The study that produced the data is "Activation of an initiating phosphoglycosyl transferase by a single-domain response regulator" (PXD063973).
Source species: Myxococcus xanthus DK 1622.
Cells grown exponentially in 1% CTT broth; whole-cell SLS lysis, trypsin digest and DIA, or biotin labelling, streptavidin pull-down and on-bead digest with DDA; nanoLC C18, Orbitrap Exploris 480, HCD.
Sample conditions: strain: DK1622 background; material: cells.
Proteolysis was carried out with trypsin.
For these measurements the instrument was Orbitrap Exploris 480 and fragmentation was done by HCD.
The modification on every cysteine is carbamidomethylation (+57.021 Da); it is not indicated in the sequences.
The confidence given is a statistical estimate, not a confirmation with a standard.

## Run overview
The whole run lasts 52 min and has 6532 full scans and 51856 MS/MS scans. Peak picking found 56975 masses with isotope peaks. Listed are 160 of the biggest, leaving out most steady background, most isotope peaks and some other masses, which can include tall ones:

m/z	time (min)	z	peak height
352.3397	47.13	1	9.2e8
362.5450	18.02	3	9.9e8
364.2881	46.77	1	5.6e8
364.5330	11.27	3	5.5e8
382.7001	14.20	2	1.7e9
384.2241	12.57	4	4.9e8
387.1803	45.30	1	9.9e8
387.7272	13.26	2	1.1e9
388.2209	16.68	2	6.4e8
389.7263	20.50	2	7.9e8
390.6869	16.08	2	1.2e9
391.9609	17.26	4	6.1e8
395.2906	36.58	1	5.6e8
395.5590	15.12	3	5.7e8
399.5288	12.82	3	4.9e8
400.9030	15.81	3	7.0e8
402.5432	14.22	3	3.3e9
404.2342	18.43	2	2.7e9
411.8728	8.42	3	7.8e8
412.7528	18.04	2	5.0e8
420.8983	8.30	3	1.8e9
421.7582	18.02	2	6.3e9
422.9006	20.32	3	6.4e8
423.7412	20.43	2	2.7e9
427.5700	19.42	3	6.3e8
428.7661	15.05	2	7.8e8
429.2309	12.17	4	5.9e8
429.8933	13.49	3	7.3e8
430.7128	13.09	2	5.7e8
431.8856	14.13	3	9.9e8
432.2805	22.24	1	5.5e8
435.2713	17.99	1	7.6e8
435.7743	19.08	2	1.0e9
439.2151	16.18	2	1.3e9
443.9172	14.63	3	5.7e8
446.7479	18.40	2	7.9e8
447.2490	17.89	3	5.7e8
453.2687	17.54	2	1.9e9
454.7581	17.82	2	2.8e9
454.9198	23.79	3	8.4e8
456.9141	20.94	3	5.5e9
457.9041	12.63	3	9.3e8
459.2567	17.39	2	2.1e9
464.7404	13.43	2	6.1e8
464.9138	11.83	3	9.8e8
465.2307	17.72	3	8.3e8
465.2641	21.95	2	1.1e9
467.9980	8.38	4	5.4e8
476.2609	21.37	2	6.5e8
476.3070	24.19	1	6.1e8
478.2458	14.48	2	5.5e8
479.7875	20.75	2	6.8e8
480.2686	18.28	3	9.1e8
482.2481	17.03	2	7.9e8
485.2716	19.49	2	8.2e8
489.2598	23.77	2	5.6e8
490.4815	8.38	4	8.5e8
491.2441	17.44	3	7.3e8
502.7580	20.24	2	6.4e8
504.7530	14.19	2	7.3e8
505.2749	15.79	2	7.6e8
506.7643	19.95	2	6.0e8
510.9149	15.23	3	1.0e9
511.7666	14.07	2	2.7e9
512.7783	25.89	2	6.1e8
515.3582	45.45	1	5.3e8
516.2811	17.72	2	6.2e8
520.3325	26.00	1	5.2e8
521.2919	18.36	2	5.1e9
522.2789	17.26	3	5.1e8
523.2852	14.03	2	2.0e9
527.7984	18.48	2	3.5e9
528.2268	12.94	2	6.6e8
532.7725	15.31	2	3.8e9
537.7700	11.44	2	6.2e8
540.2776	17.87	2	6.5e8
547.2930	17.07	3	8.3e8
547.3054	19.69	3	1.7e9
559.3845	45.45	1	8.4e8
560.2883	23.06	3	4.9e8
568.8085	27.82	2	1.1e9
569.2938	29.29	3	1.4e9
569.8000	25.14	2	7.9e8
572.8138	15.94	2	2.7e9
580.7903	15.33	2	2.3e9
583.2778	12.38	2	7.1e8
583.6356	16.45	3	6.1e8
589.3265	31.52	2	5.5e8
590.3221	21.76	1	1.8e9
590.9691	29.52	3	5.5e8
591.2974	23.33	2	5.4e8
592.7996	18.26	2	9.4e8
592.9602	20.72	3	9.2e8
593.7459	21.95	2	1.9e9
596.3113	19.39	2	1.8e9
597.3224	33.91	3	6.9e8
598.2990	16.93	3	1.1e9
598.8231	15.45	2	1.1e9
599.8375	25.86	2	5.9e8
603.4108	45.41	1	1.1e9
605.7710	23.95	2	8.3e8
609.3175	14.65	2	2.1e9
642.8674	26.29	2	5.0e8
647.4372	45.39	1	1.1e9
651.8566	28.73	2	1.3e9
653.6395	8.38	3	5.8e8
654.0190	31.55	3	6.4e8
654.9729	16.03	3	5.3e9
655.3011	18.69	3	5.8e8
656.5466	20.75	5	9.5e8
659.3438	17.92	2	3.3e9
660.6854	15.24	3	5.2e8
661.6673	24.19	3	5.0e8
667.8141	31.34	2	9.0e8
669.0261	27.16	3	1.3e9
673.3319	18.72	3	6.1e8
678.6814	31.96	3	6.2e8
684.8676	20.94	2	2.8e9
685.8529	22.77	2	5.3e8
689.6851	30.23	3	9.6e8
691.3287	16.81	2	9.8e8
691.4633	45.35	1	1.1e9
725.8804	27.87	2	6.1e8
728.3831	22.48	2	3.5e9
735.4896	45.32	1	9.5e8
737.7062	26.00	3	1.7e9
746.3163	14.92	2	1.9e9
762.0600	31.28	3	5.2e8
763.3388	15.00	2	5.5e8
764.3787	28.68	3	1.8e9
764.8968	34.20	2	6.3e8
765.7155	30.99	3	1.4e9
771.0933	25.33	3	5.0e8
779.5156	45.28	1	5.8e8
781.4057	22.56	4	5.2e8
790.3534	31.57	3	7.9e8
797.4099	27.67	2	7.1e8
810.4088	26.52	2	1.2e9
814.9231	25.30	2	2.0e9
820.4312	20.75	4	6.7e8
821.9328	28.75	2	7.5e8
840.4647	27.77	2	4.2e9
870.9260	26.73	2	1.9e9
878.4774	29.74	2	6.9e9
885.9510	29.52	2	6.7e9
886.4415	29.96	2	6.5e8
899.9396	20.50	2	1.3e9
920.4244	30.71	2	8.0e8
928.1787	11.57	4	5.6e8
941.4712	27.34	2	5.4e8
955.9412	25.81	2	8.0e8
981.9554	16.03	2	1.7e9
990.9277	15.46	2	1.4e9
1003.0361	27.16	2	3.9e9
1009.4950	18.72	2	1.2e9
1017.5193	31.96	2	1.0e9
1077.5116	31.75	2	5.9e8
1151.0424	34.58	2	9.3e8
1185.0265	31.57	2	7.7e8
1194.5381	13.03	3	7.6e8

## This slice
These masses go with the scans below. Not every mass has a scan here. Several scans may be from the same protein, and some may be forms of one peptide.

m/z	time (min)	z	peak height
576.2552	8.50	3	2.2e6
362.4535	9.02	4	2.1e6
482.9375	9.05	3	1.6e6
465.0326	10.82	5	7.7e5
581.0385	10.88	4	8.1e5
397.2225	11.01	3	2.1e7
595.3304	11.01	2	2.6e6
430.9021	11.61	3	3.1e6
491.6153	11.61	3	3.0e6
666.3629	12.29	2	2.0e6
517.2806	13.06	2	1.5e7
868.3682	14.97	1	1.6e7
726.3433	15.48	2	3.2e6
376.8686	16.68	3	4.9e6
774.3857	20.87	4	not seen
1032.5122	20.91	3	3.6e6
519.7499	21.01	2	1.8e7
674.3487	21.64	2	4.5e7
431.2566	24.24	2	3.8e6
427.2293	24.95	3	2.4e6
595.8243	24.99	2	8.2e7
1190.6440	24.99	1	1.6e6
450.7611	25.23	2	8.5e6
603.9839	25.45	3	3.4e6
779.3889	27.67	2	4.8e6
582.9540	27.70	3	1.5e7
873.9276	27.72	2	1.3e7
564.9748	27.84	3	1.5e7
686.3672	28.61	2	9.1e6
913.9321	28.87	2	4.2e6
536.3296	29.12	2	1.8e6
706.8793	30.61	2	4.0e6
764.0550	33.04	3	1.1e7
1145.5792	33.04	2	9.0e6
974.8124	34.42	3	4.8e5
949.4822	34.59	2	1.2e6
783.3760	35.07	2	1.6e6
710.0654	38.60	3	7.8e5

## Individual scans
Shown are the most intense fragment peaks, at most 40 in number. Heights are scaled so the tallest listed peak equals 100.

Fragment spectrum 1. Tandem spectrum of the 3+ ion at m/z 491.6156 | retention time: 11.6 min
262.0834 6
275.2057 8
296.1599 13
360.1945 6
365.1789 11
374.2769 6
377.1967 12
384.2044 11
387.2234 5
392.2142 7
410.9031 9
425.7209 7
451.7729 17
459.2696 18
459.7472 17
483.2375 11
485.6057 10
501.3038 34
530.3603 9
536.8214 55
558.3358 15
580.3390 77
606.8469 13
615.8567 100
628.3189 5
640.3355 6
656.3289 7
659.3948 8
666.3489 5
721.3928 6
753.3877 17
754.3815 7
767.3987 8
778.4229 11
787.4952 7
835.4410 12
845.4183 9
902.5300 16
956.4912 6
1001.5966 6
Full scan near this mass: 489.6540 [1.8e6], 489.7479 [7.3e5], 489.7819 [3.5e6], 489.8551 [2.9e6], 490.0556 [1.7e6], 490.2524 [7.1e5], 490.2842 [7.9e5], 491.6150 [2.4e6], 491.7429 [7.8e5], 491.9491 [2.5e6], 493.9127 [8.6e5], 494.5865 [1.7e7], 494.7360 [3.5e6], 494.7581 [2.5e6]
Hits: {"EIASAVDKEGVVKK": "99%"}
Source protein: Uncharacterized protein (MXAN_4538, Q1D3R7)
Marked peaks:
275.2057  y2+
296.1599  b3-H2O+
374.2769  y3+
410.9031  y12+++
451.7729  y8++
485.6057  precursor-H2O+++
501.3038  y9++
530.3603  y5+
536.8214  y10++
580.3390  y11++
606.8469  y12-H2O++
615.8567  y12++
787.4952  y7+
902.5300  y8+
1001.5966  y9+
Looks chimeric with: M(ox)GGYVVQGR (2+), giving b3+ 262.0834, y4+ 459.2696, y5+ 558.3358, y7+ 778.4229, y8+ 835.4410

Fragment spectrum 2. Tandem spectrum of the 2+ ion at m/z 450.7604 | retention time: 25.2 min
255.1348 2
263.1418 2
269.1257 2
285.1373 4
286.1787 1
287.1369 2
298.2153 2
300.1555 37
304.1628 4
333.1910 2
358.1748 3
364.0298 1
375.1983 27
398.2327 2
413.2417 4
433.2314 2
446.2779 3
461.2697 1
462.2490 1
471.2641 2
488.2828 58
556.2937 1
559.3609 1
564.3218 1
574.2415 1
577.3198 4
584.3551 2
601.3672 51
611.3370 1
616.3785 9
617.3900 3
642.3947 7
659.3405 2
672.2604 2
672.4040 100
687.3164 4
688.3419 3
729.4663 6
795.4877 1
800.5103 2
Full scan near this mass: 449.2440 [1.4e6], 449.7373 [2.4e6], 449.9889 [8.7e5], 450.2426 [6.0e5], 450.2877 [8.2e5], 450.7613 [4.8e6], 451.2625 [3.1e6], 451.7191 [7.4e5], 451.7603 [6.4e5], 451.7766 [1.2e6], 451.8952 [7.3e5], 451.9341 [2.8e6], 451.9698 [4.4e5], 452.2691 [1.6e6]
Hits: {"DLALLAER": "95%"}
Source protein: Isopentenyl-diphosphate delta-isomerase (fni, Q1D2E7)
Marked peaks:
287.1369  y2-NH3+
298.2153  LAL internal
300.1555  b3+
304.1628  y2+
358.1748  y3-NH3+
375.1983  y3+
413.2417  b4+
488.2828  y4+
601.3672  y5+
672.4040  y6+

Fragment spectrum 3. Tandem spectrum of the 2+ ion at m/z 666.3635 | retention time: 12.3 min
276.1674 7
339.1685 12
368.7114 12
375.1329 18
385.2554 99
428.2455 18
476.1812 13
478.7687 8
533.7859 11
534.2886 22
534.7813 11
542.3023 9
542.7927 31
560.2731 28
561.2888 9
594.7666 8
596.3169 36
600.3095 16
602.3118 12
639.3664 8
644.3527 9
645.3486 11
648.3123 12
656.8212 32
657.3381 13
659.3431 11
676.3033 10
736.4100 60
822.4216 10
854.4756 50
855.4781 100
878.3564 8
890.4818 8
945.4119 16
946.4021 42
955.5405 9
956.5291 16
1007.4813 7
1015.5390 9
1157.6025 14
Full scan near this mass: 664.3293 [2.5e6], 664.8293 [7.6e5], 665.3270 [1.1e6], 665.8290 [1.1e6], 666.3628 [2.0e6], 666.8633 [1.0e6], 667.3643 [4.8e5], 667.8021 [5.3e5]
Hits: {"(pyro)-QVQTRPPPQAAR": "99%"}
Source protein: Protein-glutamate methylesterase FrzG (frzG, P31758)
Marked peaks:
339.1685  b3+
368.7114  y7++
534.7813  b10-H2O++
542.3023  y5+
596.3169  b5+
639.3664  y6+
736.4100  y7+
1015.5390  b9+
1157.6025  b11+
Looks chimeric with: MDQTPEKDPLR (2+), giving b3+ 375.1329, y3+ 385.2554, b4+ 476.1812, y7+ 854.4756

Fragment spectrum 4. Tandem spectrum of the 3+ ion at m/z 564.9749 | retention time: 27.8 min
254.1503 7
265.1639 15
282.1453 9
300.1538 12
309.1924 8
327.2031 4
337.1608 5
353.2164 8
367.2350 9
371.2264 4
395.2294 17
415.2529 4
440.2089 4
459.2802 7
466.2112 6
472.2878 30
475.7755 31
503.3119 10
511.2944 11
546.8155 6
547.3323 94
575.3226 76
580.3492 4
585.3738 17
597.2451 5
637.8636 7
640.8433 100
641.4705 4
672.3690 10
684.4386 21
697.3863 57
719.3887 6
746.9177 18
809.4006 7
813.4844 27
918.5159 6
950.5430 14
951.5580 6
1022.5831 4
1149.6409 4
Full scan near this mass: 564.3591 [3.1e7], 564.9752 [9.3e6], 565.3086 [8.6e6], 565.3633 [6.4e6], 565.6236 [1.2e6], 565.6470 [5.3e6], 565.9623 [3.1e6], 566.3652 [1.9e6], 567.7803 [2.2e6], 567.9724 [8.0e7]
Hits: {"EAVLMGAAHEVLPLSR": "99%"}
Source protein: Protein-glutamate methylesterase FrzG (frzG, P31758)
Marked peaks:
282.1453  b3-H2O+
300.1538  b3+
337.1608  GAAH internal
395.2294  b4-H2O+
472.2878  y4+
475.7755  y8++
511.2944  y9++
546.8155  y10++
575.3226  y11++
585.3738  y5+
640.8433  y12++
684.4386  y6+
697.3863  y13++
746.9177  y14++
813.4844  y7+
950.5430  y8+
1149.6409  y11+

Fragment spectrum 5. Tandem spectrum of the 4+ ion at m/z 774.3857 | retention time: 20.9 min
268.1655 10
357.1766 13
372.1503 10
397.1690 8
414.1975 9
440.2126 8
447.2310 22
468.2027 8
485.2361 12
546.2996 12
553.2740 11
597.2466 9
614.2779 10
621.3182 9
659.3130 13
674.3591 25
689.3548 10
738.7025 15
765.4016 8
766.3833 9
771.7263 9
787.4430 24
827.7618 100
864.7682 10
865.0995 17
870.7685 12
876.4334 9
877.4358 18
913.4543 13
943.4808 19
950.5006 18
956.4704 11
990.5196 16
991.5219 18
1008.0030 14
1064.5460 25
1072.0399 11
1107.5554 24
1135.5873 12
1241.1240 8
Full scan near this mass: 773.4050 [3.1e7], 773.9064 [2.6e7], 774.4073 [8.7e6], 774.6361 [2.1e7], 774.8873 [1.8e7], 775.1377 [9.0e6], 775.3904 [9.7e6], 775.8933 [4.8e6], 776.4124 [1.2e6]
Hits: {"LNEGAEPAVAQEGANVVKPDSARPFEADGR": "90%"}
Source protein: Type I restriction enzyme R protein N-terminal domain-containing protein (MXAN_6798, Q1CXF8)
Marked peaks:
268.1655  PAV internal
357.1766  b3+
372.1503  NEGA internal
397.1690  b4-NH3+
414.1975  b4+
485.2361  b5+
553.2740  y10++
597.2466  b6-NH3+
614.2779  b6+
659.3130  y12++
738.7025  y21+++
771.7263  y22+++
827.7618  y24+++
870.7685  y25+++
913.4543  y27+++
943.4808  y18++
956.4704  y28+++
1008.0030  y19++
1072.0399  y20++
1107.5554  y21++
1241.1240  y24++

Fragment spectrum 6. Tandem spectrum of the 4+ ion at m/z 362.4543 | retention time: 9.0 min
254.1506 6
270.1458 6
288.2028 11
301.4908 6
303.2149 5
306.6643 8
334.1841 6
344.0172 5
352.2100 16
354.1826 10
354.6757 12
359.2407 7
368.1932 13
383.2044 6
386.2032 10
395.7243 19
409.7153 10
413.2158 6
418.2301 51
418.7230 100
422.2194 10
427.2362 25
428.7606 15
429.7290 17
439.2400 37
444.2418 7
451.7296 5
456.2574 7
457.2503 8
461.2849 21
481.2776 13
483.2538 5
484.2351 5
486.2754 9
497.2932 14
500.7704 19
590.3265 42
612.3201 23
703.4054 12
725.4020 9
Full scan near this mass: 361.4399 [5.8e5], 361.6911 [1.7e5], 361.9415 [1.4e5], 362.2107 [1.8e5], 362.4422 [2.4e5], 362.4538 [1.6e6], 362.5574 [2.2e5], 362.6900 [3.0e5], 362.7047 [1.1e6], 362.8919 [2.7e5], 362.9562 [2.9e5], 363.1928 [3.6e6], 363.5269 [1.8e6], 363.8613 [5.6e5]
Hits: {"EKQIASSIESAKR": "99%"}
Source protein: ATP synthase subunit b (atpF, Q1DF98)
Marked peaks:
303.2149  y2+
352.2100  y6++
368.1932  b3-H2O+
386.2032  b3+
395.7243  y7++
439.2400  y8++
461.2849  y4+
481.2776  b4-H2O+
590.3265  y5+
703.4054  y6+

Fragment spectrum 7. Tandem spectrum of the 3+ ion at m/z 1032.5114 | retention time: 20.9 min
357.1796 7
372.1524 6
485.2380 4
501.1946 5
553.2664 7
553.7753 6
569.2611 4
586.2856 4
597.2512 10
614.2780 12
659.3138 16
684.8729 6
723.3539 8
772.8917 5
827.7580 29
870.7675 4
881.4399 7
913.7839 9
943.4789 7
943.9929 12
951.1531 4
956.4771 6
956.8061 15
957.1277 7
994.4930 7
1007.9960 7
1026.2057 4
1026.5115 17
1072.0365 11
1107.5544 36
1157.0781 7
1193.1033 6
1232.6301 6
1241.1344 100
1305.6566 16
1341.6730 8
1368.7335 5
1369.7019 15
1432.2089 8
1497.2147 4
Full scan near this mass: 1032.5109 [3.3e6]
Hits: {"LNEGAEPAVAQEGANVVKPDSARPFEADGR isolated at M+1": "90%"}
Source protein: Type I restriction enzyme R protein N-terminal domain-containing protein (MXAN_6798, Q1CXF8)
Marked peaks:
357.1796  b3+
372.1524  NEGA internal
485.2380  b5+
553.2664  y10++
586.2856  a6+
597.2512  b6-NH3+
614.2780  b6+
659.3138  y12++
723.3539  y13++
772.8917  y14++
881.4399  b9+
943.4789  y18++
956.4771  y28+++
956.8061  y28+++ isotope
994.4930  y29+++
1007.9960  y19++
1026.5115  precursor-NH3+++
1072.0365  y20++
1107.5544  y21++
1157.0781  y22++
1232.6301  y24-NH3++
1241.1344  y24++
1305.6566  y25++
1369.7019  y27++
1432.2089  b28++

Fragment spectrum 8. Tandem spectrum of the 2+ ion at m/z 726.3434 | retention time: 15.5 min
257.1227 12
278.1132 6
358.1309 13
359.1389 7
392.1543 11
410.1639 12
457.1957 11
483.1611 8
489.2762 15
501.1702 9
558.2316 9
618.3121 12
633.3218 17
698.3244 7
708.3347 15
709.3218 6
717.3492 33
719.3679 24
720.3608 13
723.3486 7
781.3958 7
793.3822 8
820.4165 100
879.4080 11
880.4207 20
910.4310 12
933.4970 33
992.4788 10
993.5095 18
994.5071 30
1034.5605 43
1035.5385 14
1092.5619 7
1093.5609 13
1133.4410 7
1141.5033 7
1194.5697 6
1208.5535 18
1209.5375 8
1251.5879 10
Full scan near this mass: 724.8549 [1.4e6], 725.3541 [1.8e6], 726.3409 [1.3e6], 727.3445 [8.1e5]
Hits: {"EAGCTITTEGSGLR": "99%"}
Source protein: UDP-N-acetylglucosamine 1-carboxyvinyltransferase (murA, Q1D2Q7)
Marked peaks:
489.2762  y5+
501.1702  b5-H2O+
618.3121  y6+
717.3492  precursor-H2O++
719.3679  y7+
820.4165  y8+
933.4970  y9+
1034.5605  y10+
1194.5697  y11+
1251.5879  y12+

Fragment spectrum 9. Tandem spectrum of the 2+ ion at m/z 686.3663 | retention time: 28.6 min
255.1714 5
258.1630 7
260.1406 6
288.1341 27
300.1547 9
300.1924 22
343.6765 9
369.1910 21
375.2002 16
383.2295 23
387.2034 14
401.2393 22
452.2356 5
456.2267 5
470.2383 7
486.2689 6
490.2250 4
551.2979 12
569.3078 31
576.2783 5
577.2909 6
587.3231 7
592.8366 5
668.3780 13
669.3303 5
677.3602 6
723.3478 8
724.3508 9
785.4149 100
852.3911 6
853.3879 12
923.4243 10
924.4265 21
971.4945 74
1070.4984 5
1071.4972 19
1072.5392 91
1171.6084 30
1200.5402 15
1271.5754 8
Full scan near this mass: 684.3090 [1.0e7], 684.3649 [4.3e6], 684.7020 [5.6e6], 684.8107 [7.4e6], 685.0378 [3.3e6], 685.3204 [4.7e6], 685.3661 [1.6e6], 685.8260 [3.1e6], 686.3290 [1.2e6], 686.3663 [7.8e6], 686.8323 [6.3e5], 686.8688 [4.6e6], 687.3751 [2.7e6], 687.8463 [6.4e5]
Hits: {"SIVTWVPVDEAR": "99%"}
Source protein: Type I restriction enzyme R protein N-terminal domain-containing protein (MXAN_6798, Q1CXF8)
Marked peaks:
260.1406  TW-CO internal
288.1341  TW internal
300.1924  b3+
343.6765  y6++
369.1910  VTW-H2O internal
375.2002  y3+
383.2295  b4-H2O+
387.2034  VTW internal
401.2393  b4+
486.2689  VTWV internal
490.2250  y4+
569.3078  b5-H2O+
587.3231  b5+
668.3780  b6-H2O+
677.3602  precursor-H2O++
785.4149  y7+
971.4945  y8+
1072.5392  y9+
1171.6084  y10+
Looks chimeric with: VAEFAEFNWEK (2+), giving b3+ 300.1547, y4+ 576.2783, y5+ 723.3478, y6+ 852.3911, y7+ 923.4243, y8+ 1070.4984

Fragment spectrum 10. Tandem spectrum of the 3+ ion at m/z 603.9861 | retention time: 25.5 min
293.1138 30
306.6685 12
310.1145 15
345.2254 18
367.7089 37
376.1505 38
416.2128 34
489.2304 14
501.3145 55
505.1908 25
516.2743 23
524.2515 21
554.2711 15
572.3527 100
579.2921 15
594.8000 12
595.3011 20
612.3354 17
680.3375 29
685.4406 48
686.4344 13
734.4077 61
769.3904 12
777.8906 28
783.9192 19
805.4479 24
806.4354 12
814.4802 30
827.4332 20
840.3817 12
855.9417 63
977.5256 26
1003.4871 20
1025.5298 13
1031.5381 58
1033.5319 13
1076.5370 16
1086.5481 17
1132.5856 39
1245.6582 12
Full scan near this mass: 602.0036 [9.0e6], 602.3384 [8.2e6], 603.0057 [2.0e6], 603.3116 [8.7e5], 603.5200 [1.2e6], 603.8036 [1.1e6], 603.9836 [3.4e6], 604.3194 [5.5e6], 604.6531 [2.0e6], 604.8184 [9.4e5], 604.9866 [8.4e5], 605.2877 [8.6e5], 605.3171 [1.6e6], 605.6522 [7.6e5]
Hits: {"VGVN(deam)GHITPEAPYDLVK": "95%"}
Source protein: UDP-N-acetylglucosamine 1-carboxyvinyltransferase (murA, Q1D2Q7)
Marked peaks:
310.1145  N(deam)GH internal
367.7089  y6++
376.1505  PYD internal
516.2743  y9++
734.4077  y6+
769.3904  y14-NH3++
777.8906  y14++
805.4479  y7+
827.4332  y15++
855.9417  y16++
1031.5381  y9+
1076.5370  b11+
1132.5856  y10+
1245.6582  y11+

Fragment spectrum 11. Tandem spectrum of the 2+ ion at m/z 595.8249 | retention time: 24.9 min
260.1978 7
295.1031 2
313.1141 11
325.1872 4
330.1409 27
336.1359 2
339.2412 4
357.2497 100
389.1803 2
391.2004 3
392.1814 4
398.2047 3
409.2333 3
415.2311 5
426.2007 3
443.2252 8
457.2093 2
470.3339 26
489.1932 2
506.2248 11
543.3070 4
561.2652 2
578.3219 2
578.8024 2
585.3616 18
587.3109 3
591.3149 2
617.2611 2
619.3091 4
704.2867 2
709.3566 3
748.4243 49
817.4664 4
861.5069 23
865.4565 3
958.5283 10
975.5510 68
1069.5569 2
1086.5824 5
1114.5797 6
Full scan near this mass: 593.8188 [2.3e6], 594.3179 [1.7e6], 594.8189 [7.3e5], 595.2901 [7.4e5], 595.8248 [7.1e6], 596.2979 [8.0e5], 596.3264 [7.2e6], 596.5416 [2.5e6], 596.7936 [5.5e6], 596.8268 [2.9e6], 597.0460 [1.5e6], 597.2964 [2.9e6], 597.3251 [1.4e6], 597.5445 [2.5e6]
Hits: {"SQNLYDIPLK": "99%"}
Source protein: Glutathione peroxidase (MXAN_7090, Q1CWM0)
Marked peaks:
260.1978  y2+
313.1141  b3-NH3+
330.1409  b3+
339.2412  y3-H2O+
357.2497  y3+
391.2004  NLY internal
392.1814  LYD internal
415.2311  a4+
426.2007  b4-NH3+
443.2252  b4+
470.3339  y4+
506.2248  NLYD internal
543.3070  y9-H2O++
585.3616  y5+
587.3109  precursor-NH3++
704.2867  b6-NH3+
748.4243  y6+
861.5069  y7+
958.5283  y8-NH3+
975.5510  y8+
1086.5824  y9-NH3+

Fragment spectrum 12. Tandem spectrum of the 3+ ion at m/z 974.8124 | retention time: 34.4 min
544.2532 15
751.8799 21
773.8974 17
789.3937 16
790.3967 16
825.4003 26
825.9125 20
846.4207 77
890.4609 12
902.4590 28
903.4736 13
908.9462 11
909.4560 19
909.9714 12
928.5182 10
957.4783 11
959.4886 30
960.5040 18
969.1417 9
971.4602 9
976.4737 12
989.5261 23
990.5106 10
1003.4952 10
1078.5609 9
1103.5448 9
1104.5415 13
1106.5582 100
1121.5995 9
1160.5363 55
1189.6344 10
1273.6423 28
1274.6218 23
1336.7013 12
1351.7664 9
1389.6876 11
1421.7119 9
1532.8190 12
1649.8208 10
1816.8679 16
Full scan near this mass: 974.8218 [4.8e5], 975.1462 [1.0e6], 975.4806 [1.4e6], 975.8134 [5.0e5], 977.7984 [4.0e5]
Hits: {"RAEGFEVLGFPANNFLGQEPGSESEIK": "90%"}
Source protein: Glutathione peroxidase (MXAN_7090, Q1CWM0)
Marked peaks:
544.2532  b5-NH3+
751.8799  b14++
789.3937  b7+
825.4003  b15++
846.4207  y8+
902.4590  b8+
908.9462  y17++
909.4560  y17++ isotope
959.4886  b9+
969.1417  precursor-NH3+++
1078.5609  a10+
1106.5582  b10+
1160.5363  y11+
1273.6423  y12+
1274.6218  y24-H2O++
1649.8208  b15+
1816.8679  y17+

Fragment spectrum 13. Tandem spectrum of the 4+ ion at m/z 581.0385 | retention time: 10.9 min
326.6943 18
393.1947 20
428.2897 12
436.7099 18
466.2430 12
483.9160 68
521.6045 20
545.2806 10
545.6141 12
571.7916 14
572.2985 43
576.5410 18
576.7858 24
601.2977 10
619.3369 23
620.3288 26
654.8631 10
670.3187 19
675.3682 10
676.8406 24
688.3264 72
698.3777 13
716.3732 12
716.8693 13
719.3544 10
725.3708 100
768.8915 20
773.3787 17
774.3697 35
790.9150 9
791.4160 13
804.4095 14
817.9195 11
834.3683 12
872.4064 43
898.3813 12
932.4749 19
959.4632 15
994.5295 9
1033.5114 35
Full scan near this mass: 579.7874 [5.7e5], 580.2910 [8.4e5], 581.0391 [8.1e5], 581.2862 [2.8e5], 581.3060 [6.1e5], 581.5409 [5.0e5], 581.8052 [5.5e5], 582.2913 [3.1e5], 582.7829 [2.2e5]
Hits: {"TVRDESPSPDAATHEDGKPALK": "90%"}
Source protein: Type I restriction enzyme R protein N-terminal domain-containing protein (MXAN_6798, Q1CXF8)
Marked peaks:
393.1947  b7++
428.2897  y4+
436.7099  b8++
483.9160  y14+++
545.2806  y16+++
545.6141  y16+++ isotope
576.5410  precursor-H2O++++
576.7858  precursor-NH3++++
601.2977  b5+
619.3369  y12++
670.3187  b6-H2O+
676.8406  y13++
688.3264  b6+
716.3732  y14-H2O++
716.8693  y14-NH3++
725.3708  y14++
768.8915  y15++
872.4064  b8+
994.5295  y9+

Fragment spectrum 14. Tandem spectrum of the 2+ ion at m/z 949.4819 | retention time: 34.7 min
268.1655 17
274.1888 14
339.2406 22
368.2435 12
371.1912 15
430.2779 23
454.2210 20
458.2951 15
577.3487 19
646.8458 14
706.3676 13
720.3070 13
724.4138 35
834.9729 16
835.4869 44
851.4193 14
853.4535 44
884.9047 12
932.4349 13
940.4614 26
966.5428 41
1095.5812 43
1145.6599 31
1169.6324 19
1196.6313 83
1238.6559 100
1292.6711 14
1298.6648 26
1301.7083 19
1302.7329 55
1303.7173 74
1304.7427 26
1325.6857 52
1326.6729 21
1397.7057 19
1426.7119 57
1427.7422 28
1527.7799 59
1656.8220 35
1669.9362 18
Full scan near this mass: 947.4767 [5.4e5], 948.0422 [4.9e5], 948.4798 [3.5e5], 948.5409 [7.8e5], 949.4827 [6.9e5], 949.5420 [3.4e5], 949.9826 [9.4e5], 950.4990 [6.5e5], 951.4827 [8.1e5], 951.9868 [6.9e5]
Hits: {"AAVETTETELEFFGVVR": "99%"}
Source protein: Type I restriction enzyme R protein N-terminal domain-containing protein (MXAN_6798, Q1CXF8)
Marked peaks:
274.1888  y2+
371.1912  b4+
430.2779  y4+
454.2210  b5-H2O+
577.3487  y5+
724.4138  y6+
853.4535  y7+
932.4349  b9+
940.4614  precursor-H2O++
966.5428  y8+
1095.5812  y9+
1196.6313  y10+
1325.6857  y11+
1426.7119  y12+
1527.7799  y13+
1656.8220  y14+

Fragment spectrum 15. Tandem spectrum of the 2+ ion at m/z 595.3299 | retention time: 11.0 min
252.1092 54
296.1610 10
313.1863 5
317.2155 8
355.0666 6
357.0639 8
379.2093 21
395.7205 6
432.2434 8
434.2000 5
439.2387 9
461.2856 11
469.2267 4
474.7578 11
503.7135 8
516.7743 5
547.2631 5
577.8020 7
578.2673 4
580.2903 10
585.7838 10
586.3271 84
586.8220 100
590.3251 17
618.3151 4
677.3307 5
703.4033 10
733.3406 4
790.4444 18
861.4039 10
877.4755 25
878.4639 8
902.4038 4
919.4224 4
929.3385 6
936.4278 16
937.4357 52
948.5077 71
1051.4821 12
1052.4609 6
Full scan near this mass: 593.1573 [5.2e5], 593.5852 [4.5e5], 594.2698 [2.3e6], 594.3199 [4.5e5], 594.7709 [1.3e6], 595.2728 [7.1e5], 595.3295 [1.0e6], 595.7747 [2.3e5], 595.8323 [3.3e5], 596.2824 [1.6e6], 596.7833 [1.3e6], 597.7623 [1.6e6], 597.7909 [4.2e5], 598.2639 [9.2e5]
Against scan 6, this peptide measures about 257.14 Da lighter. Shared peaks include scan 6's y4+, y5+, y6+, y7++ and y8++.
Hits: {"QIASSIESAKR": "99%"}
Source protein: ATP synthase subunit b (atpF, Q1DF98)
Marked peaks:
296.1610  b3-NH3+
313.1863  b3+
395.7205  y7++
439.2387  y8++
461.2856  y4+
474.7578  y9++
586.3271  precursor-H2O++
586.8220  precursor-NH3++
590.3251  y5+
703.4033  y6+
790.4444  y7+
877.4755  y8+
948.5077  y9+

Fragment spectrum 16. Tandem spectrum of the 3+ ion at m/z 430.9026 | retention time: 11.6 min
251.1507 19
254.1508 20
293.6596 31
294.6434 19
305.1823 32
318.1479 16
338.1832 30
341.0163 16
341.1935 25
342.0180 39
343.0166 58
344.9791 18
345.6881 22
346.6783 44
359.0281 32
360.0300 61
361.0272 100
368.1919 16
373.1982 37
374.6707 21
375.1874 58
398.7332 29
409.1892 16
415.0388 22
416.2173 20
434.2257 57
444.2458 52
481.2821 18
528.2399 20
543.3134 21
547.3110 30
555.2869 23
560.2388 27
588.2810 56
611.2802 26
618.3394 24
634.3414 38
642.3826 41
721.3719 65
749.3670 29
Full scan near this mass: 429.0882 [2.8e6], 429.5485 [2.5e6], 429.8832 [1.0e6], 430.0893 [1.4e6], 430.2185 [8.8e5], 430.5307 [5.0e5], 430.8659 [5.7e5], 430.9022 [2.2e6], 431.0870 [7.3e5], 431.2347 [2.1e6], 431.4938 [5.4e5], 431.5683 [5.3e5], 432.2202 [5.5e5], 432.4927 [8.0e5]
Against scan 6, this peptide measures about 156.10 Da lighter. Shifted by that mass: that scan's y4+ to 305.1823 (y3+ here), y5+ to 434.2257 (y4+ here), y6+ to 547.3110 (y5+ here).
Hits: {"EKQIASSIESAK": "90%"}
Source protein: ATP synthase subunit b (atpF, Q1DF98)
Marked peaks:
305.1823  y3+
368.1919  b3-H2O+
416.2173  y4-H2O+
434.2257  y4+
444.2458  y9-H2O++
481.2821  b4-H2O+
547.3110  y5+
634.3414  y6+
721.3719  y7+

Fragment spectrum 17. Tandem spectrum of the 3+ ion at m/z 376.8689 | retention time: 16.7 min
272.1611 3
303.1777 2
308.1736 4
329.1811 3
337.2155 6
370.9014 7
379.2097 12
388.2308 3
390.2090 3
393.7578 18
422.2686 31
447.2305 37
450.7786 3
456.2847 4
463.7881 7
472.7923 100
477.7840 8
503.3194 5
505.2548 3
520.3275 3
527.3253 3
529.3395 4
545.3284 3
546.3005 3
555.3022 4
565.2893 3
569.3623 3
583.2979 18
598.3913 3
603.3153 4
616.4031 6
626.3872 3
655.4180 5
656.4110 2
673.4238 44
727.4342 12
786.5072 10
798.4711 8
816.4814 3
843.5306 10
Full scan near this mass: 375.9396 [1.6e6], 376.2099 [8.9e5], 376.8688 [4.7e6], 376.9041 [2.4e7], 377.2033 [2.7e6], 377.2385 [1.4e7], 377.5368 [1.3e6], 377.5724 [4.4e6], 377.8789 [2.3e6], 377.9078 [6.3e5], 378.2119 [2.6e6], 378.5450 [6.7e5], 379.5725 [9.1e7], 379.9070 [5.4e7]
Hits: {"HGLAFGVGSQR": "99%"}
Source protein: Isopentenyl-diphosphate delta-isomerase (fni, Q1D2E7)
Marked peaks:
303.1777  y2+
308.1736  b3+
379.2097  b4+
390.2090  y3+
447.2305  y4+
546.3005  y5+
555.3022  a6+
565.2893  b6-H2O+
583.2979  b6+
603.3153  y6+

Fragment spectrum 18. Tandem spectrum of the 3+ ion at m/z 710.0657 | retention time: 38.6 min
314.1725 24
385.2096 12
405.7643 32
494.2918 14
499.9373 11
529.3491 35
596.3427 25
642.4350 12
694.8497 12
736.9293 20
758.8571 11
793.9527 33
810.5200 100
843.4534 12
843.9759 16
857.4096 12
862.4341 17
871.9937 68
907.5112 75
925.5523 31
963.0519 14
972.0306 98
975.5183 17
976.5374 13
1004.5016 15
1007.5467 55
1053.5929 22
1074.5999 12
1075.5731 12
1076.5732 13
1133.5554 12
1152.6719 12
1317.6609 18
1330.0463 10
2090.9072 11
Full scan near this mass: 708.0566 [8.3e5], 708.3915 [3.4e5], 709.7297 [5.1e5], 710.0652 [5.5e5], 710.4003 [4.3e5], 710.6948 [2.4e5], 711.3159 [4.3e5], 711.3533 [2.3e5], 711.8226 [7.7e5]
Hits: unknown

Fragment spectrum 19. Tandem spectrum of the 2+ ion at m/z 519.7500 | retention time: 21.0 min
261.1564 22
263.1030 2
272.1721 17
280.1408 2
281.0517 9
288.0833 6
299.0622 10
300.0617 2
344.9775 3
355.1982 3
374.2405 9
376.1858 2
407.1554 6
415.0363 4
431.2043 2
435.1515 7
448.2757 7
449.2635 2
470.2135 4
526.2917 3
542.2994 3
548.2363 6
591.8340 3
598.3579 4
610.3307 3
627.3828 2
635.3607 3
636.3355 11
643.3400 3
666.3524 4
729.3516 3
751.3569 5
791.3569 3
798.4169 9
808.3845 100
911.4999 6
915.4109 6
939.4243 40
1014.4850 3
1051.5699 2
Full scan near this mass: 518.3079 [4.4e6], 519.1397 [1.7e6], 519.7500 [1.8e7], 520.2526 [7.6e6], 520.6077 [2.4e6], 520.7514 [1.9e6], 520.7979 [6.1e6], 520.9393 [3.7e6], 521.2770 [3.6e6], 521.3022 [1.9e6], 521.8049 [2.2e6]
Hits: {"VMGDDFLNK": "99%"}
Source protein: Type I restriction enzyme R protein N-terminal domain-containing protein (MXAN_6798, Q1CXF8)
Marked peaks:
261.1564  y2+
263.1030  DF internal
288.0833  GDD internal
374.2405  y3+
376.1858  y6++
435.1515  GDDF internal
470.2135  y8++
636.3355  y5+
751.3569  y6+
791.3569  y7-NH3+
808.3845  y7+
939.4243  y8+

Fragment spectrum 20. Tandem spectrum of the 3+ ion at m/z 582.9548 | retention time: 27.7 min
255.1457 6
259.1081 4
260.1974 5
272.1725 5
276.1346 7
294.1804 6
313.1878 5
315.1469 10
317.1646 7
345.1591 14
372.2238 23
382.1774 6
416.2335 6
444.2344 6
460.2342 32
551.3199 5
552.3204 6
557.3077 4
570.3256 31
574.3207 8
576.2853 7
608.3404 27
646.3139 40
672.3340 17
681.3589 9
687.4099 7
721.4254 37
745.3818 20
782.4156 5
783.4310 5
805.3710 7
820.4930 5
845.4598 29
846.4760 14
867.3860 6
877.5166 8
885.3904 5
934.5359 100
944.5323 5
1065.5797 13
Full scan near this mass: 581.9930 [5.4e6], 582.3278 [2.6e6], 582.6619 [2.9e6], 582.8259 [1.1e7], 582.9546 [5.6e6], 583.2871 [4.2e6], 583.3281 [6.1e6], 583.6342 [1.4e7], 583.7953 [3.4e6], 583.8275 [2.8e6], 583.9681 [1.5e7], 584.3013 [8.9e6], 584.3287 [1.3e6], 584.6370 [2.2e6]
Hits: {"TIAQDEASSVVWGMPR": "90%"}
Source protein: Protein-glutamate methylesterase FrzG (frzG, P31758)
Marked peaks:
255.1457  y2-NH3+
272.1725  y2+
313.1878  IAQ internal
315.1469  y5-NH3++
460.2342  y4+
646.3139  y5+
745.3818  y6+
885.3904  b9-H2O+

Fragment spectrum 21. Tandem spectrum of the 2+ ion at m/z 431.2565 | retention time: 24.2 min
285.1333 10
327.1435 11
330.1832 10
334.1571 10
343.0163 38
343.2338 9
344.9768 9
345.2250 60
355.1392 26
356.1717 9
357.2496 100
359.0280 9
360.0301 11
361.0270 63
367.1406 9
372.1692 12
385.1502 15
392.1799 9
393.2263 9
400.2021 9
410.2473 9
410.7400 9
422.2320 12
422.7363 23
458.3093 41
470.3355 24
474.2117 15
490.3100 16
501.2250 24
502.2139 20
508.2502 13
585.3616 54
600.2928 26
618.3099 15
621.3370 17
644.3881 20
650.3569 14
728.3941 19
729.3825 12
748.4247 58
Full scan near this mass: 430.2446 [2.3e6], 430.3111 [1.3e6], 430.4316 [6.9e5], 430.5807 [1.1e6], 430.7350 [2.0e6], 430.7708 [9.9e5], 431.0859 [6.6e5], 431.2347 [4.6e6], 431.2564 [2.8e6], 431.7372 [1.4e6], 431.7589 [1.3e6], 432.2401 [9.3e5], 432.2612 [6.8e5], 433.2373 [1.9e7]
Compared with scan 11, the neutral mass is about 329.14 Da lighter. Recurring here: scan 11's y3+, y4+, y5+ and y6+.
Hits: {"LYDIPLK": "98%"}
Source protein: Glutathione peroxidase (MXAN_7090, Q1CWM0)
Marked peaks:
357.2496  y3+
392.1799  b3+
470.3355  y4+
585.3616  y5+
748.4247  y6+

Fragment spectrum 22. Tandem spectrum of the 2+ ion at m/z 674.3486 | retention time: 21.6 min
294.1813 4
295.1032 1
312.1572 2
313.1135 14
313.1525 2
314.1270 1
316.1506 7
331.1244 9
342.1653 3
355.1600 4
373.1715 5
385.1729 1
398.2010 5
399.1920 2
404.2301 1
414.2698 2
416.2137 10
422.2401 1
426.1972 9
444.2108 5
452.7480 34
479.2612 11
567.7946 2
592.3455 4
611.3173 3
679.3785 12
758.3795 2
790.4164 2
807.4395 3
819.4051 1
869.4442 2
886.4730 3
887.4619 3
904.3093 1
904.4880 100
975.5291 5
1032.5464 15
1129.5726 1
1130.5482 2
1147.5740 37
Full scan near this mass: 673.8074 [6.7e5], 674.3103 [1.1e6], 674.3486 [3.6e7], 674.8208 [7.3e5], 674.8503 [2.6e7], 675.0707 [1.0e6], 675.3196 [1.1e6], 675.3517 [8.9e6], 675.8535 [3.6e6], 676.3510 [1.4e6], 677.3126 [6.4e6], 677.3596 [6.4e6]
Hits: {"SIDGAPQSLGQFK": "99%"}
Source protein: Glutathione peroxidase (MXAN_7090, Q1CWM0)
Marked peaks:
294.1813  y2+
313.1525  PQS internal
316.1506  b3+
355.1600  b4-H2O+
373.1715  b4+
404.2301  y3-H2O+
416.2137  a5+
422.2401  y3+
426.1972  b5-H2O+
444.2108  b5+
452.7480  y8++
479.2612  y4+
592.3455  y5+
611.3173  PQSLGQ internal
679.3785  y6+
790.4164  y7-NH3+
807.4395  y7+
869.4442  b9+
886.4730  y8-H2O+
887.4619  y8-NH3+
904.4880  y8+
975.5291  y9+
1032.5464  y10+
1129.5726  y11-H2O+
1130.5482  y11-NH3+
1147.5740  y11+

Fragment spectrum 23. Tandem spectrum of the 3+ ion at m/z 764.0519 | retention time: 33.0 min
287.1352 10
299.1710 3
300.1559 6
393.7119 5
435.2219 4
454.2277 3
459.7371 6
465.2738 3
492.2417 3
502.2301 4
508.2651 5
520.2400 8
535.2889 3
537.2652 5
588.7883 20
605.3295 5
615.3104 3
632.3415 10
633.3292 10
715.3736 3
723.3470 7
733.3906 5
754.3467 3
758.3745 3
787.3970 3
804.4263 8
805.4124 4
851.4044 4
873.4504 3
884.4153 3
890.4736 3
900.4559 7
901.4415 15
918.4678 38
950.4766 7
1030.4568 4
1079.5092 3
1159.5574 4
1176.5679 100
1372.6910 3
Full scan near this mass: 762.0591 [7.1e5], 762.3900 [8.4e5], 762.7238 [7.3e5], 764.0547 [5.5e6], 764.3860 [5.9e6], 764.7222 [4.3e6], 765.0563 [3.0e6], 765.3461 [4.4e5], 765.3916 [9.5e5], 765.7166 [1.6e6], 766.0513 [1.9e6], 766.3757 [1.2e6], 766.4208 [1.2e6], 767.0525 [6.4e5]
Hits: {"LQGYGITANPVPEVQWNFEK": "99%"}
Source protein: Glutathione peroxidase (MXAN_7090, Q1CWM0)
Marked peaks:
287.1352  TAN internal
299.1710  b3+
435.2219  YGIT internal
454.2277  PEVQ internal
502.2301  b5-NH3+
520.2400  y4-NH3+
537.2652  y4+
588.7883  y9++
615.3104  b6-NH3+
632.3415  b6+
715.3736  b7-H2O+
723.3470  y5+
733.3906  b7+
758.3745  precursor-NH3+++
787.3970  b8-NH3+
804.4263  b8+
851.4044  y6+
890.4736  a9+
900.4559  b9-H2O+
901.4415  b9-NH3+
918.4678  b9+
950.4766  y7+
1079.5092  y8+
1176.5679  y9+
1372.6910  y11+

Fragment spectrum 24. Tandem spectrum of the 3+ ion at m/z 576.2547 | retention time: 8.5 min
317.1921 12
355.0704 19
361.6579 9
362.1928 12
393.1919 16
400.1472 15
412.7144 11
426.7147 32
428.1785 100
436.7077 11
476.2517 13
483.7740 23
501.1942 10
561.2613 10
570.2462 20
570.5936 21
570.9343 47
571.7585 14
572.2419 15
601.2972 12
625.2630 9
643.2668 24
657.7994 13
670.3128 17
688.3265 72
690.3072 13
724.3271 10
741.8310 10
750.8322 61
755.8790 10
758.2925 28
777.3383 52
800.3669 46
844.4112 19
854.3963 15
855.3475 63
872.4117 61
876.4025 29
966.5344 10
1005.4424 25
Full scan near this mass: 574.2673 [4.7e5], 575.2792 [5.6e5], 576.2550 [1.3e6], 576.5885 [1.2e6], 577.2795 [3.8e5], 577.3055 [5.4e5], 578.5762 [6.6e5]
Relative to scan 13, the neutral mass is about 594.38 Da lighter. Shared peaks include that scan's b5+, b6+, b7++, b8+ and b8++. Moved by the same mass, divided by the ion's charge: that scan's y9+ to 400.1472 (y3+ here), y14++ to 428.1785 (y8++ here).
Hits: {"TVRDESPSPDAATHED": "99%"}
Source protein: Type I restriction enzyme R protein N-terminal domain-containing protein (MXAN_6798, Q1CXF8)
Marked peaks:
393.1919  b7++
400.1472  y3+
428.1785  y8++
436.7077  b8++
501.1942  y4+
570.2462  precursor-H2O+++
601.2972  b5+
625.2630  y6-H2O+
643.2668  y6+
670.3128  b6-H2O+
688.3265  b6+
724.3271  b14-NH3++
758.2925  y7+
844.4112  a8+
854.3963  b8-H2O+
855.3475  y8+
872.4117  b8+

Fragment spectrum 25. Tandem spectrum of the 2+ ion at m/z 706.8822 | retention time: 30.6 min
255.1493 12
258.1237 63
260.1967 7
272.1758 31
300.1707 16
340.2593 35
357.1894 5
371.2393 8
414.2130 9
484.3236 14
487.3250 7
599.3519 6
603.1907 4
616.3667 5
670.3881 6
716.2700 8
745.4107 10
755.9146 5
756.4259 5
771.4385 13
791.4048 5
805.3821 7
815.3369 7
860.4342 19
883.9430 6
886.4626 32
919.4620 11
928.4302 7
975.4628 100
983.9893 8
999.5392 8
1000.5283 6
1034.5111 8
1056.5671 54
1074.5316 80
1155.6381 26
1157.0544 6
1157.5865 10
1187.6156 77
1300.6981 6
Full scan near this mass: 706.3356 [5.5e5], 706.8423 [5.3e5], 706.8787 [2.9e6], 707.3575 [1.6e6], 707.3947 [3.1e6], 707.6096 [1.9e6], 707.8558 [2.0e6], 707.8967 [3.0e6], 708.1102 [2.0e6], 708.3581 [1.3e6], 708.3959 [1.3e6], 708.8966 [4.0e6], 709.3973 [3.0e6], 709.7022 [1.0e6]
Hits: no reliable match

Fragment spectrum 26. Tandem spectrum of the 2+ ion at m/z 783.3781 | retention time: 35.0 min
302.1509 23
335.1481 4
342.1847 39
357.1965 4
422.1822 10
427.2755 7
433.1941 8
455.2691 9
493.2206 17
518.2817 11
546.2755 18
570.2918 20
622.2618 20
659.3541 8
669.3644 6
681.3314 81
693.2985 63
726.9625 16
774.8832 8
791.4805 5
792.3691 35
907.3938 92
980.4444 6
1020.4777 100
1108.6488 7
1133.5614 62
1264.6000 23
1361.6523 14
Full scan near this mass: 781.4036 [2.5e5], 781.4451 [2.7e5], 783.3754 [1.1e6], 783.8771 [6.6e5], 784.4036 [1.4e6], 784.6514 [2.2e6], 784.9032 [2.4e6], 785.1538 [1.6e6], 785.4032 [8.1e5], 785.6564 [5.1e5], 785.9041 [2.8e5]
Hits: {"GFPMLLDVAEASCR": "99%"}
Source protein: Uncharacterized protein (MXAN_4538, Q1D3R7)
Marked peaks:
302.1509  b3+
335.1481  y2+
342.1847  PML internal
422.1822  y3+
433.1941  b4+
455.2691  PMLL internal
493.2206  y4+
518.2817  a5+
546.2755  b5+
570.2918  PMLLD internal
622.2618  y5+
659.3541  b6+
669.3644  PMLLDV internal
681.3314  y12++
693.2985  y6+
792.3691  y7+
907.3938  y8+
1020.4777  y9+
1133.5614  y10+
1264.6000  y11+
1361.6523  y12+

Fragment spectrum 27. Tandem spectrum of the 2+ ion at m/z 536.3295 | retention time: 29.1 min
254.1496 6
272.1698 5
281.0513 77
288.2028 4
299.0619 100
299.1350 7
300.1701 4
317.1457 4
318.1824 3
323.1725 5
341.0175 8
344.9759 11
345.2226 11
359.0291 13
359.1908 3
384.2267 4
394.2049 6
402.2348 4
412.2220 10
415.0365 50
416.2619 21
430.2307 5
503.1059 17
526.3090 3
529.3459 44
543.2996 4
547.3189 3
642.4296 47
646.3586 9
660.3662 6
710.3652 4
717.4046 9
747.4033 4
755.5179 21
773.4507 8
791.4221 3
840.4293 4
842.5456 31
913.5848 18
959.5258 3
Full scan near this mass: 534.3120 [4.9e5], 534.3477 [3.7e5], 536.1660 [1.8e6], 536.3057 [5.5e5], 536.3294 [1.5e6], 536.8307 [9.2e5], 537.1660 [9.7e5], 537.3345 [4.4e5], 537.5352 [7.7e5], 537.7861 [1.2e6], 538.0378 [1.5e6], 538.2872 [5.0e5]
Hits: {"ASASLILAGLR": "99%"}
Source protein: UDP-N-acetylglucosamine 1-carboxyvinyltransferase (murA, Q1D2Q7)
Marked peaks:
288.2028  y2+
299.1350  b4-H2O+
317.1457  b4+
345.2226  y3+
359.1908  SASL internal
402.2348  a5+
412.2220  b5-H2O+
416.2619  y4+
430.2307  b5+
529.3459  y5+
642.4296  y6+
755.5179  y7+
842.5456  y8+
913.5848  y9+

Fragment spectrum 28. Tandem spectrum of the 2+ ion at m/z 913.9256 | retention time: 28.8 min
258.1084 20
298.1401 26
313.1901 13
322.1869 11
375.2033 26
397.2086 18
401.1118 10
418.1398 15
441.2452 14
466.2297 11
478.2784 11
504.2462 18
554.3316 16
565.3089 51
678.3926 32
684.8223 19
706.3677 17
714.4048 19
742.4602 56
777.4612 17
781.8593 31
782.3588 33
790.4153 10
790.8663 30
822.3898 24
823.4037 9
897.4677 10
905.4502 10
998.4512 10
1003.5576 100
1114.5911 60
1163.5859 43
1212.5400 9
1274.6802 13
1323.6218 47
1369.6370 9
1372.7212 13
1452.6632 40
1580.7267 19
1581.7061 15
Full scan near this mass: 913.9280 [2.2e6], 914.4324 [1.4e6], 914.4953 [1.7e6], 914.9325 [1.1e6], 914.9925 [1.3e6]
Hits: {"FVQECCPEVISGVFR": "90%"}
Source protein: Uncharacterized protein (MXAN_4538, Q1D3R7)
Marked peaks:
258.1084  QE internal
322.1869  y2+
375.2033  b3+
418.1398  QEC internal
478.2784  y4+
504.2462  b4+
565.3089  y5+
678.3926  y6+
777.4612  y7+
781.8593  y13-H2O++
782.3588  y13-NH3++
790.8663  y13++
1003.5576  y9+
1163.5859  y10+
1323.6218  y11+
1452.6632  y12+
1580.7267  y13+

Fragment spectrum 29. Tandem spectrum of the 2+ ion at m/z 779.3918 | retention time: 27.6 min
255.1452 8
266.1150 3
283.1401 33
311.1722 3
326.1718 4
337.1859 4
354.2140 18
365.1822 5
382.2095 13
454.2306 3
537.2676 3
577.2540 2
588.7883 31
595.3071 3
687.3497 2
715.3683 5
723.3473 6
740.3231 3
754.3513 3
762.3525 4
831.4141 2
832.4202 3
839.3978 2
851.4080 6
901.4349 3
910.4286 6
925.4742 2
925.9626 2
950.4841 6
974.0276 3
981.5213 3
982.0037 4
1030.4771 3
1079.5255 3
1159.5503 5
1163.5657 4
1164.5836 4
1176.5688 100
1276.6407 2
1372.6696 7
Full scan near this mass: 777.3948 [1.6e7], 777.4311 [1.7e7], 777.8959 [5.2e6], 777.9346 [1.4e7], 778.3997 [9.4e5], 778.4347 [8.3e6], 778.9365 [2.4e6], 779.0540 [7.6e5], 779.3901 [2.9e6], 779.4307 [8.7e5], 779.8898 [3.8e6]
Compared with scan 23, the neutral mass is about 732.36 Da lighter. Recurring here: scan 23's y4+, y5+, y6+, y7+, y8+, y9+ and y9++.
Hits: {"ANPVPEVQWNFEK": "99%"}
Source protein: Glutathione peroxidase (MXAN_7090, Q1CWM0)
Marked peaks:
255.1452  a3+
266.1150  b3-NH3+
283.1401  b3+
311.1722  NPV internal
326.1718  VPE internal
354.2140  a4+
365.1822  b4-NH3+
382.2095  b4+
454.2306  PEVQ internal
537.2676  y4+
588.7883  y9++
723.3473  y5+
754.3513  PEVQWN internal
851.4080  y6+
950.4841  y7+
1079.5255  y8+
1159.5503  y9-NH3+
1176.5688  y9+

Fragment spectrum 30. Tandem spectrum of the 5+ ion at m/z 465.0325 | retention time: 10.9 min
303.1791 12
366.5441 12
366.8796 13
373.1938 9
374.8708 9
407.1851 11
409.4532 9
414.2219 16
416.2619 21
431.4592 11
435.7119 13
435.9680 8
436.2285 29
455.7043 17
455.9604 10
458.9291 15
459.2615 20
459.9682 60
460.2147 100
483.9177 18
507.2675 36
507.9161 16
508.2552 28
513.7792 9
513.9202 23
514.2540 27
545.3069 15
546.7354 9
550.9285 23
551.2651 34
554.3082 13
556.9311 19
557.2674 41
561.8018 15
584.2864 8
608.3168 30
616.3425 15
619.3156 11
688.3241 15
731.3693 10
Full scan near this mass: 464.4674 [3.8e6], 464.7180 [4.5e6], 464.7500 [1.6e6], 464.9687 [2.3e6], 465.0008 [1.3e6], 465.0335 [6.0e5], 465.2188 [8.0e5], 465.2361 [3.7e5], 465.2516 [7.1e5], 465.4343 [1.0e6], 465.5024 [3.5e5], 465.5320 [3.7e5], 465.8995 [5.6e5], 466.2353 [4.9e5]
Hits: {"TVRDESPSPDAATHEDGKPALK": "60%"}
Source protein: Type I restriction enzyme R protein N-terminal domain-containing protein (MXAN_6798, Q1CXF8), if the peptide is right
Marked peaks:
483.9177  y14+++
688.3241  b6+
Looks chimeric with: MRKPADKAQVDAELQR (4+), giving y2+ 303.1791, y3+ 416.2619, y4+ 545.3069, y5+ 616.3425, y6+ 731.3693

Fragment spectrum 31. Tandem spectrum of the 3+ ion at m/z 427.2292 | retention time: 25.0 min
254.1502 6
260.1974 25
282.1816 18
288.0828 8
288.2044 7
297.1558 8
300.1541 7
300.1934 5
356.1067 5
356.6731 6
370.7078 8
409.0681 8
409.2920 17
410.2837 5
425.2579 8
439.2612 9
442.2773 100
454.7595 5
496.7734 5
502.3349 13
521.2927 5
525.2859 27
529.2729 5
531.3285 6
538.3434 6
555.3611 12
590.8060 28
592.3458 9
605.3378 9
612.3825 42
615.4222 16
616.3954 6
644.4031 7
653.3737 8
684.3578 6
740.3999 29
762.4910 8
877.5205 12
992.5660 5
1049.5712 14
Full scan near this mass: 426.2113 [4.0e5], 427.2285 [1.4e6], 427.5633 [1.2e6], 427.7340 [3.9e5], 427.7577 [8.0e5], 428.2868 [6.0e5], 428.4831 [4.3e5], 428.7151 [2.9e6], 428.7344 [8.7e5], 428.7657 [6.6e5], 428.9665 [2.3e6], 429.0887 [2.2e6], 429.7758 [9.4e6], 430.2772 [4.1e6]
Relative to scan 19, this peptide measures about 241.18 Da heavier. Moved by the same mass, divided by the ion's charge: that scan's y2+ to 502.3349 (y4+ here), y3+ to 615.4222 (y5+ here), y5+ to 877.5205 (y7+ here), y6++ to 496.7734 (y8++ here), y7+ to 1049.5712 (y9+ here).
Hits: {"VMGDDFLNKLK": "99%"}
Source protein: Type I restriction enzyme R protein N-terminal domain-containing protein (MXAN_6798, Q1CXF8)
Marked peaks:
260.1974  y2+
288.0828  GDD internal
439.2612  y7++
496.7734  y8++
502.3349  y4+
525.2859  y9++
590.8060  y10++
615.4222  y5+
762.4910  y6+
877.5205  y7+
1049.5712  y9+

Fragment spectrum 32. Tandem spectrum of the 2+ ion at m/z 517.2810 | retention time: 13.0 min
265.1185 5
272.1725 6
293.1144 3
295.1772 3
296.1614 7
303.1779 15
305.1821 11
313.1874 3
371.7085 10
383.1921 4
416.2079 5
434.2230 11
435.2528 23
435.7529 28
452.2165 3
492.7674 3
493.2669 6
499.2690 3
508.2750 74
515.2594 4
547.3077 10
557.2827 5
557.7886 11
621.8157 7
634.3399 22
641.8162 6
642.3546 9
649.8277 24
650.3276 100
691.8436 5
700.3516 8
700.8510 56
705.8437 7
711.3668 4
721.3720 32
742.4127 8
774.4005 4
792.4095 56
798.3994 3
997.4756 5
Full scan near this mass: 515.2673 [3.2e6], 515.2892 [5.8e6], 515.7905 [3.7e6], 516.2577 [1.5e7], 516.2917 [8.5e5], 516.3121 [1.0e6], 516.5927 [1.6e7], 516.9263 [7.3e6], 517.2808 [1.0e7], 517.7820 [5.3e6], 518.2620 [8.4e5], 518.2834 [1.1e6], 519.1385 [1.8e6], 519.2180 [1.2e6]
Against scan 15, this peptide measures about 156.10 Da lighter. Recurring here: scan 15's b3+. Moved by the same mass: scan 15's y4+ to 305.1821 (y3+ here), y5+ to 434.2230 (y4+ here), y6+ to 547.3077 (y5+ here), y7+ to 634.3399 (y6+ here), y8+ to 721.3720 (y7+ here).
Hits: {"QIASSIESAK": "99%"}
Source protein: ATP synthase subunit b (atpF, Q1DF98)
Marked peaks:
295.1772  b3-H2O+
296.1614  b3-NH3+
305.1821  y3+
313.1874  b3+
383.1921  b4-NH3+
434.2230  y4+
508.2750  precursor-H2O++
547.3077  y5+
634.3399  y6+
711.3668  b7-H2O+
721.3720  y7+
774.4005  y8-H2O+
792.4095  y8+
798.3994  b8-H2O+

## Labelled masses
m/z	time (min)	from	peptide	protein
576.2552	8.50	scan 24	TVRDESPSPDAATHED	Type I restriction enzyme R protein N-terminal domain-containing protein (Q1CXF8)
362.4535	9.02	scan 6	EKQIASSIESAKR	atpF
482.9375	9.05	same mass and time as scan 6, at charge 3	EKQIASSIESAKR	atpF
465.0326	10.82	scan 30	TVRDESPSPDAATHEDGKPALK (uncertain)	Type I restriction enzyme R protein N-terminal domain-containing protein (Q1CXF8), if the peptide is right
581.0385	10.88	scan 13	TVRDESPSPDAATHEDGKPALK	Type I restriction enzyme R protein N-terminal domain-containing protein (Q1CXF8)
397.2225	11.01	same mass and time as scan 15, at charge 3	QIASSIESAKR	atpF
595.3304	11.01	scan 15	QIASSIESAKR	atpF
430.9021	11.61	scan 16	EKQIASSIESAK	atpF
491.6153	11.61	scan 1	EIASAVDKEGVVKK	Uncharacterized protein (Q1D3R7)
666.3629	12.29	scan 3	(pyro)-QVQTRPPPQAAR	frzG
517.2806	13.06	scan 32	QIASSIESAK	atpF
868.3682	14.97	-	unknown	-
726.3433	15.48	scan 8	EAGCTITTEGSGLR	murA
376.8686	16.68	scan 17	HGLAFGVGSQR	fni
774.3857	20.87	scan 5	LNEGAEPAVAQEGANVVKPDSARPFEADGR	Type I restriction enzyme R protein N-terminal domain-containing protein (Q1CXF8)
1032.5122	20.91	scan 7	LNEGAEPAVAQEGANVVKPDSARPFEADGR isolated at M+1	Type I restriction enzyme R protein N-terminal domain-containing protein (Q1CXF8)
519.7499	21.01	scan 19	VMGDDFLNK	Type I restriction enzyme R protein N-terminal domain-containing protein (Q1CXF8)
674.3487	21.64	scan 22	SIDGAPQSLGQFK	Glutathione peroxidase (Q1CWM0)
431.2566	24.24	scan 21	LYDIPLK	Glutathione peroxidase (Q1CWM0)
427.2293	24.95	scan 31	VMGDDFLNKLK	Type I restriction enzyme R protein N-terminal domain-containing protein (Q1CXF8)
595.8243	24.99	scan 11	SQNLYDIPLK	Glutathione peroxidase (Q1CWM0)
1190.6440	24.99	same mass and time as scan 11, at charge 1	SQNLYDIPLK	Glutathione peroxidase (Q1CWM0)
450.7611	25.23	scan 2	DLALLAER	fni
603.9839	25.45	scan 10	VGVN(deam)GHITPEAPYDLVK	murA
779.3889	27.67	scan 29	ANPVPEVQWNFEK	Glutathione peroxidase (Q1CWM0)
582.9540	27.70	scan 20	TIAQDEASSVVWGMPR	frzG
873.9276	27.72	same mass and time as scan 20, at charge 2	TIAQDEASSVVWGMPR	frzG
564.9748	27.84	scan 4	EAVLMGAAHEVLPLSR	frzG
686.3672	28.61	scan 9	SIVTWVPVDEAR	Type I restriction enzyme R protein N-terminal domain-containing protein (Q1CXF8)
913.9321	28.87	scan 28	FVQECCPEVISGVFR	Uncharacterized protein (Q1D3R7)
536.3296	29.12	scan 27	ASASLILAGLR	murA
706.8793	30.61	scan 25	unknown	-
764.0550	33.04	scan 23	LQGYGITANPVPEVQWNFEK	Glutathione peroxidase (Q1CWM0)
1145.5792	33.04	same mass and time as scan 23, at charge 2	LQGYGITANPVPEVQWNFEK	Glutathione peroxidase (Q1CWM0)
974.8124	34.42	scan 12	RAEGFEVLGFPANNFLGQEPGSESEIK	Glutathione peroxidase (Q1CWM0)
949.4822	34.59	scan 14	AAVETTETELEFFGVVR	Type I restriction enzyme R protein N-terminal domain-containing protein (Q1CXF8)
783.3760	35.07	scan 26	GFPMLLDVAEASCR	Uncharacterized protein (Q1D3R7)
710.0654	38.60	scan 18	unknown	-

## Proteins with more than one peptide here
- Scans 1, 26 and 28: 3 peptides of Uncharacterized protein (MXAN_4538, Q1D3R7). These scans cover residues 52-65, 300-314 and 349-362 of its 395 residues.
- Scans 2 and 17: 2 peptides of Isopentenyl-diphosphate delta-isomerase (fni, Q1D2E7). These scans cover residues 82-100 of its 352 residues.
- Scans 3, 4 and 20: 3 peptides of Protein-glutamate methylesterase FrzG (frzG, P31758). These scans cover residues 129-140 and 291-322 of its 334 residues.
- Scans 5, 7, 9, 13, 14, 19, 24 and 31: 7 peptides of Type I restriction enzyme R protein N-terminal domain-containing protein (MXAN_6798, Q1CXF8). These scans cover residues 236-246, 252-281, 290-306, 350-361 and 405-426 of its 430 residues. Scan 30 may belong here too.
- Scans 6, 15, 16 and 32: 4 peptides of ATP synthase subunit b (atpF, Q1DF98). These scans cover residues 50-62 of its 184 residues.
- Scans 8, 10 and 27: 3 peptides of UDP-N-acetylglucosamine 1-carboxyvinyltransferase (murA, Q1D2Q7). These scans cover residues 76-92, 271-284 and 374-384 of its 420 residues.
- Scans 11, 12, 21, 22, 23 and 29: 6 peptides of Glutathione peroxidase (MXAN_7090, Q1CWM0). These scans cover residues 2-24, 54-80 and 128-147 of its 183 residues.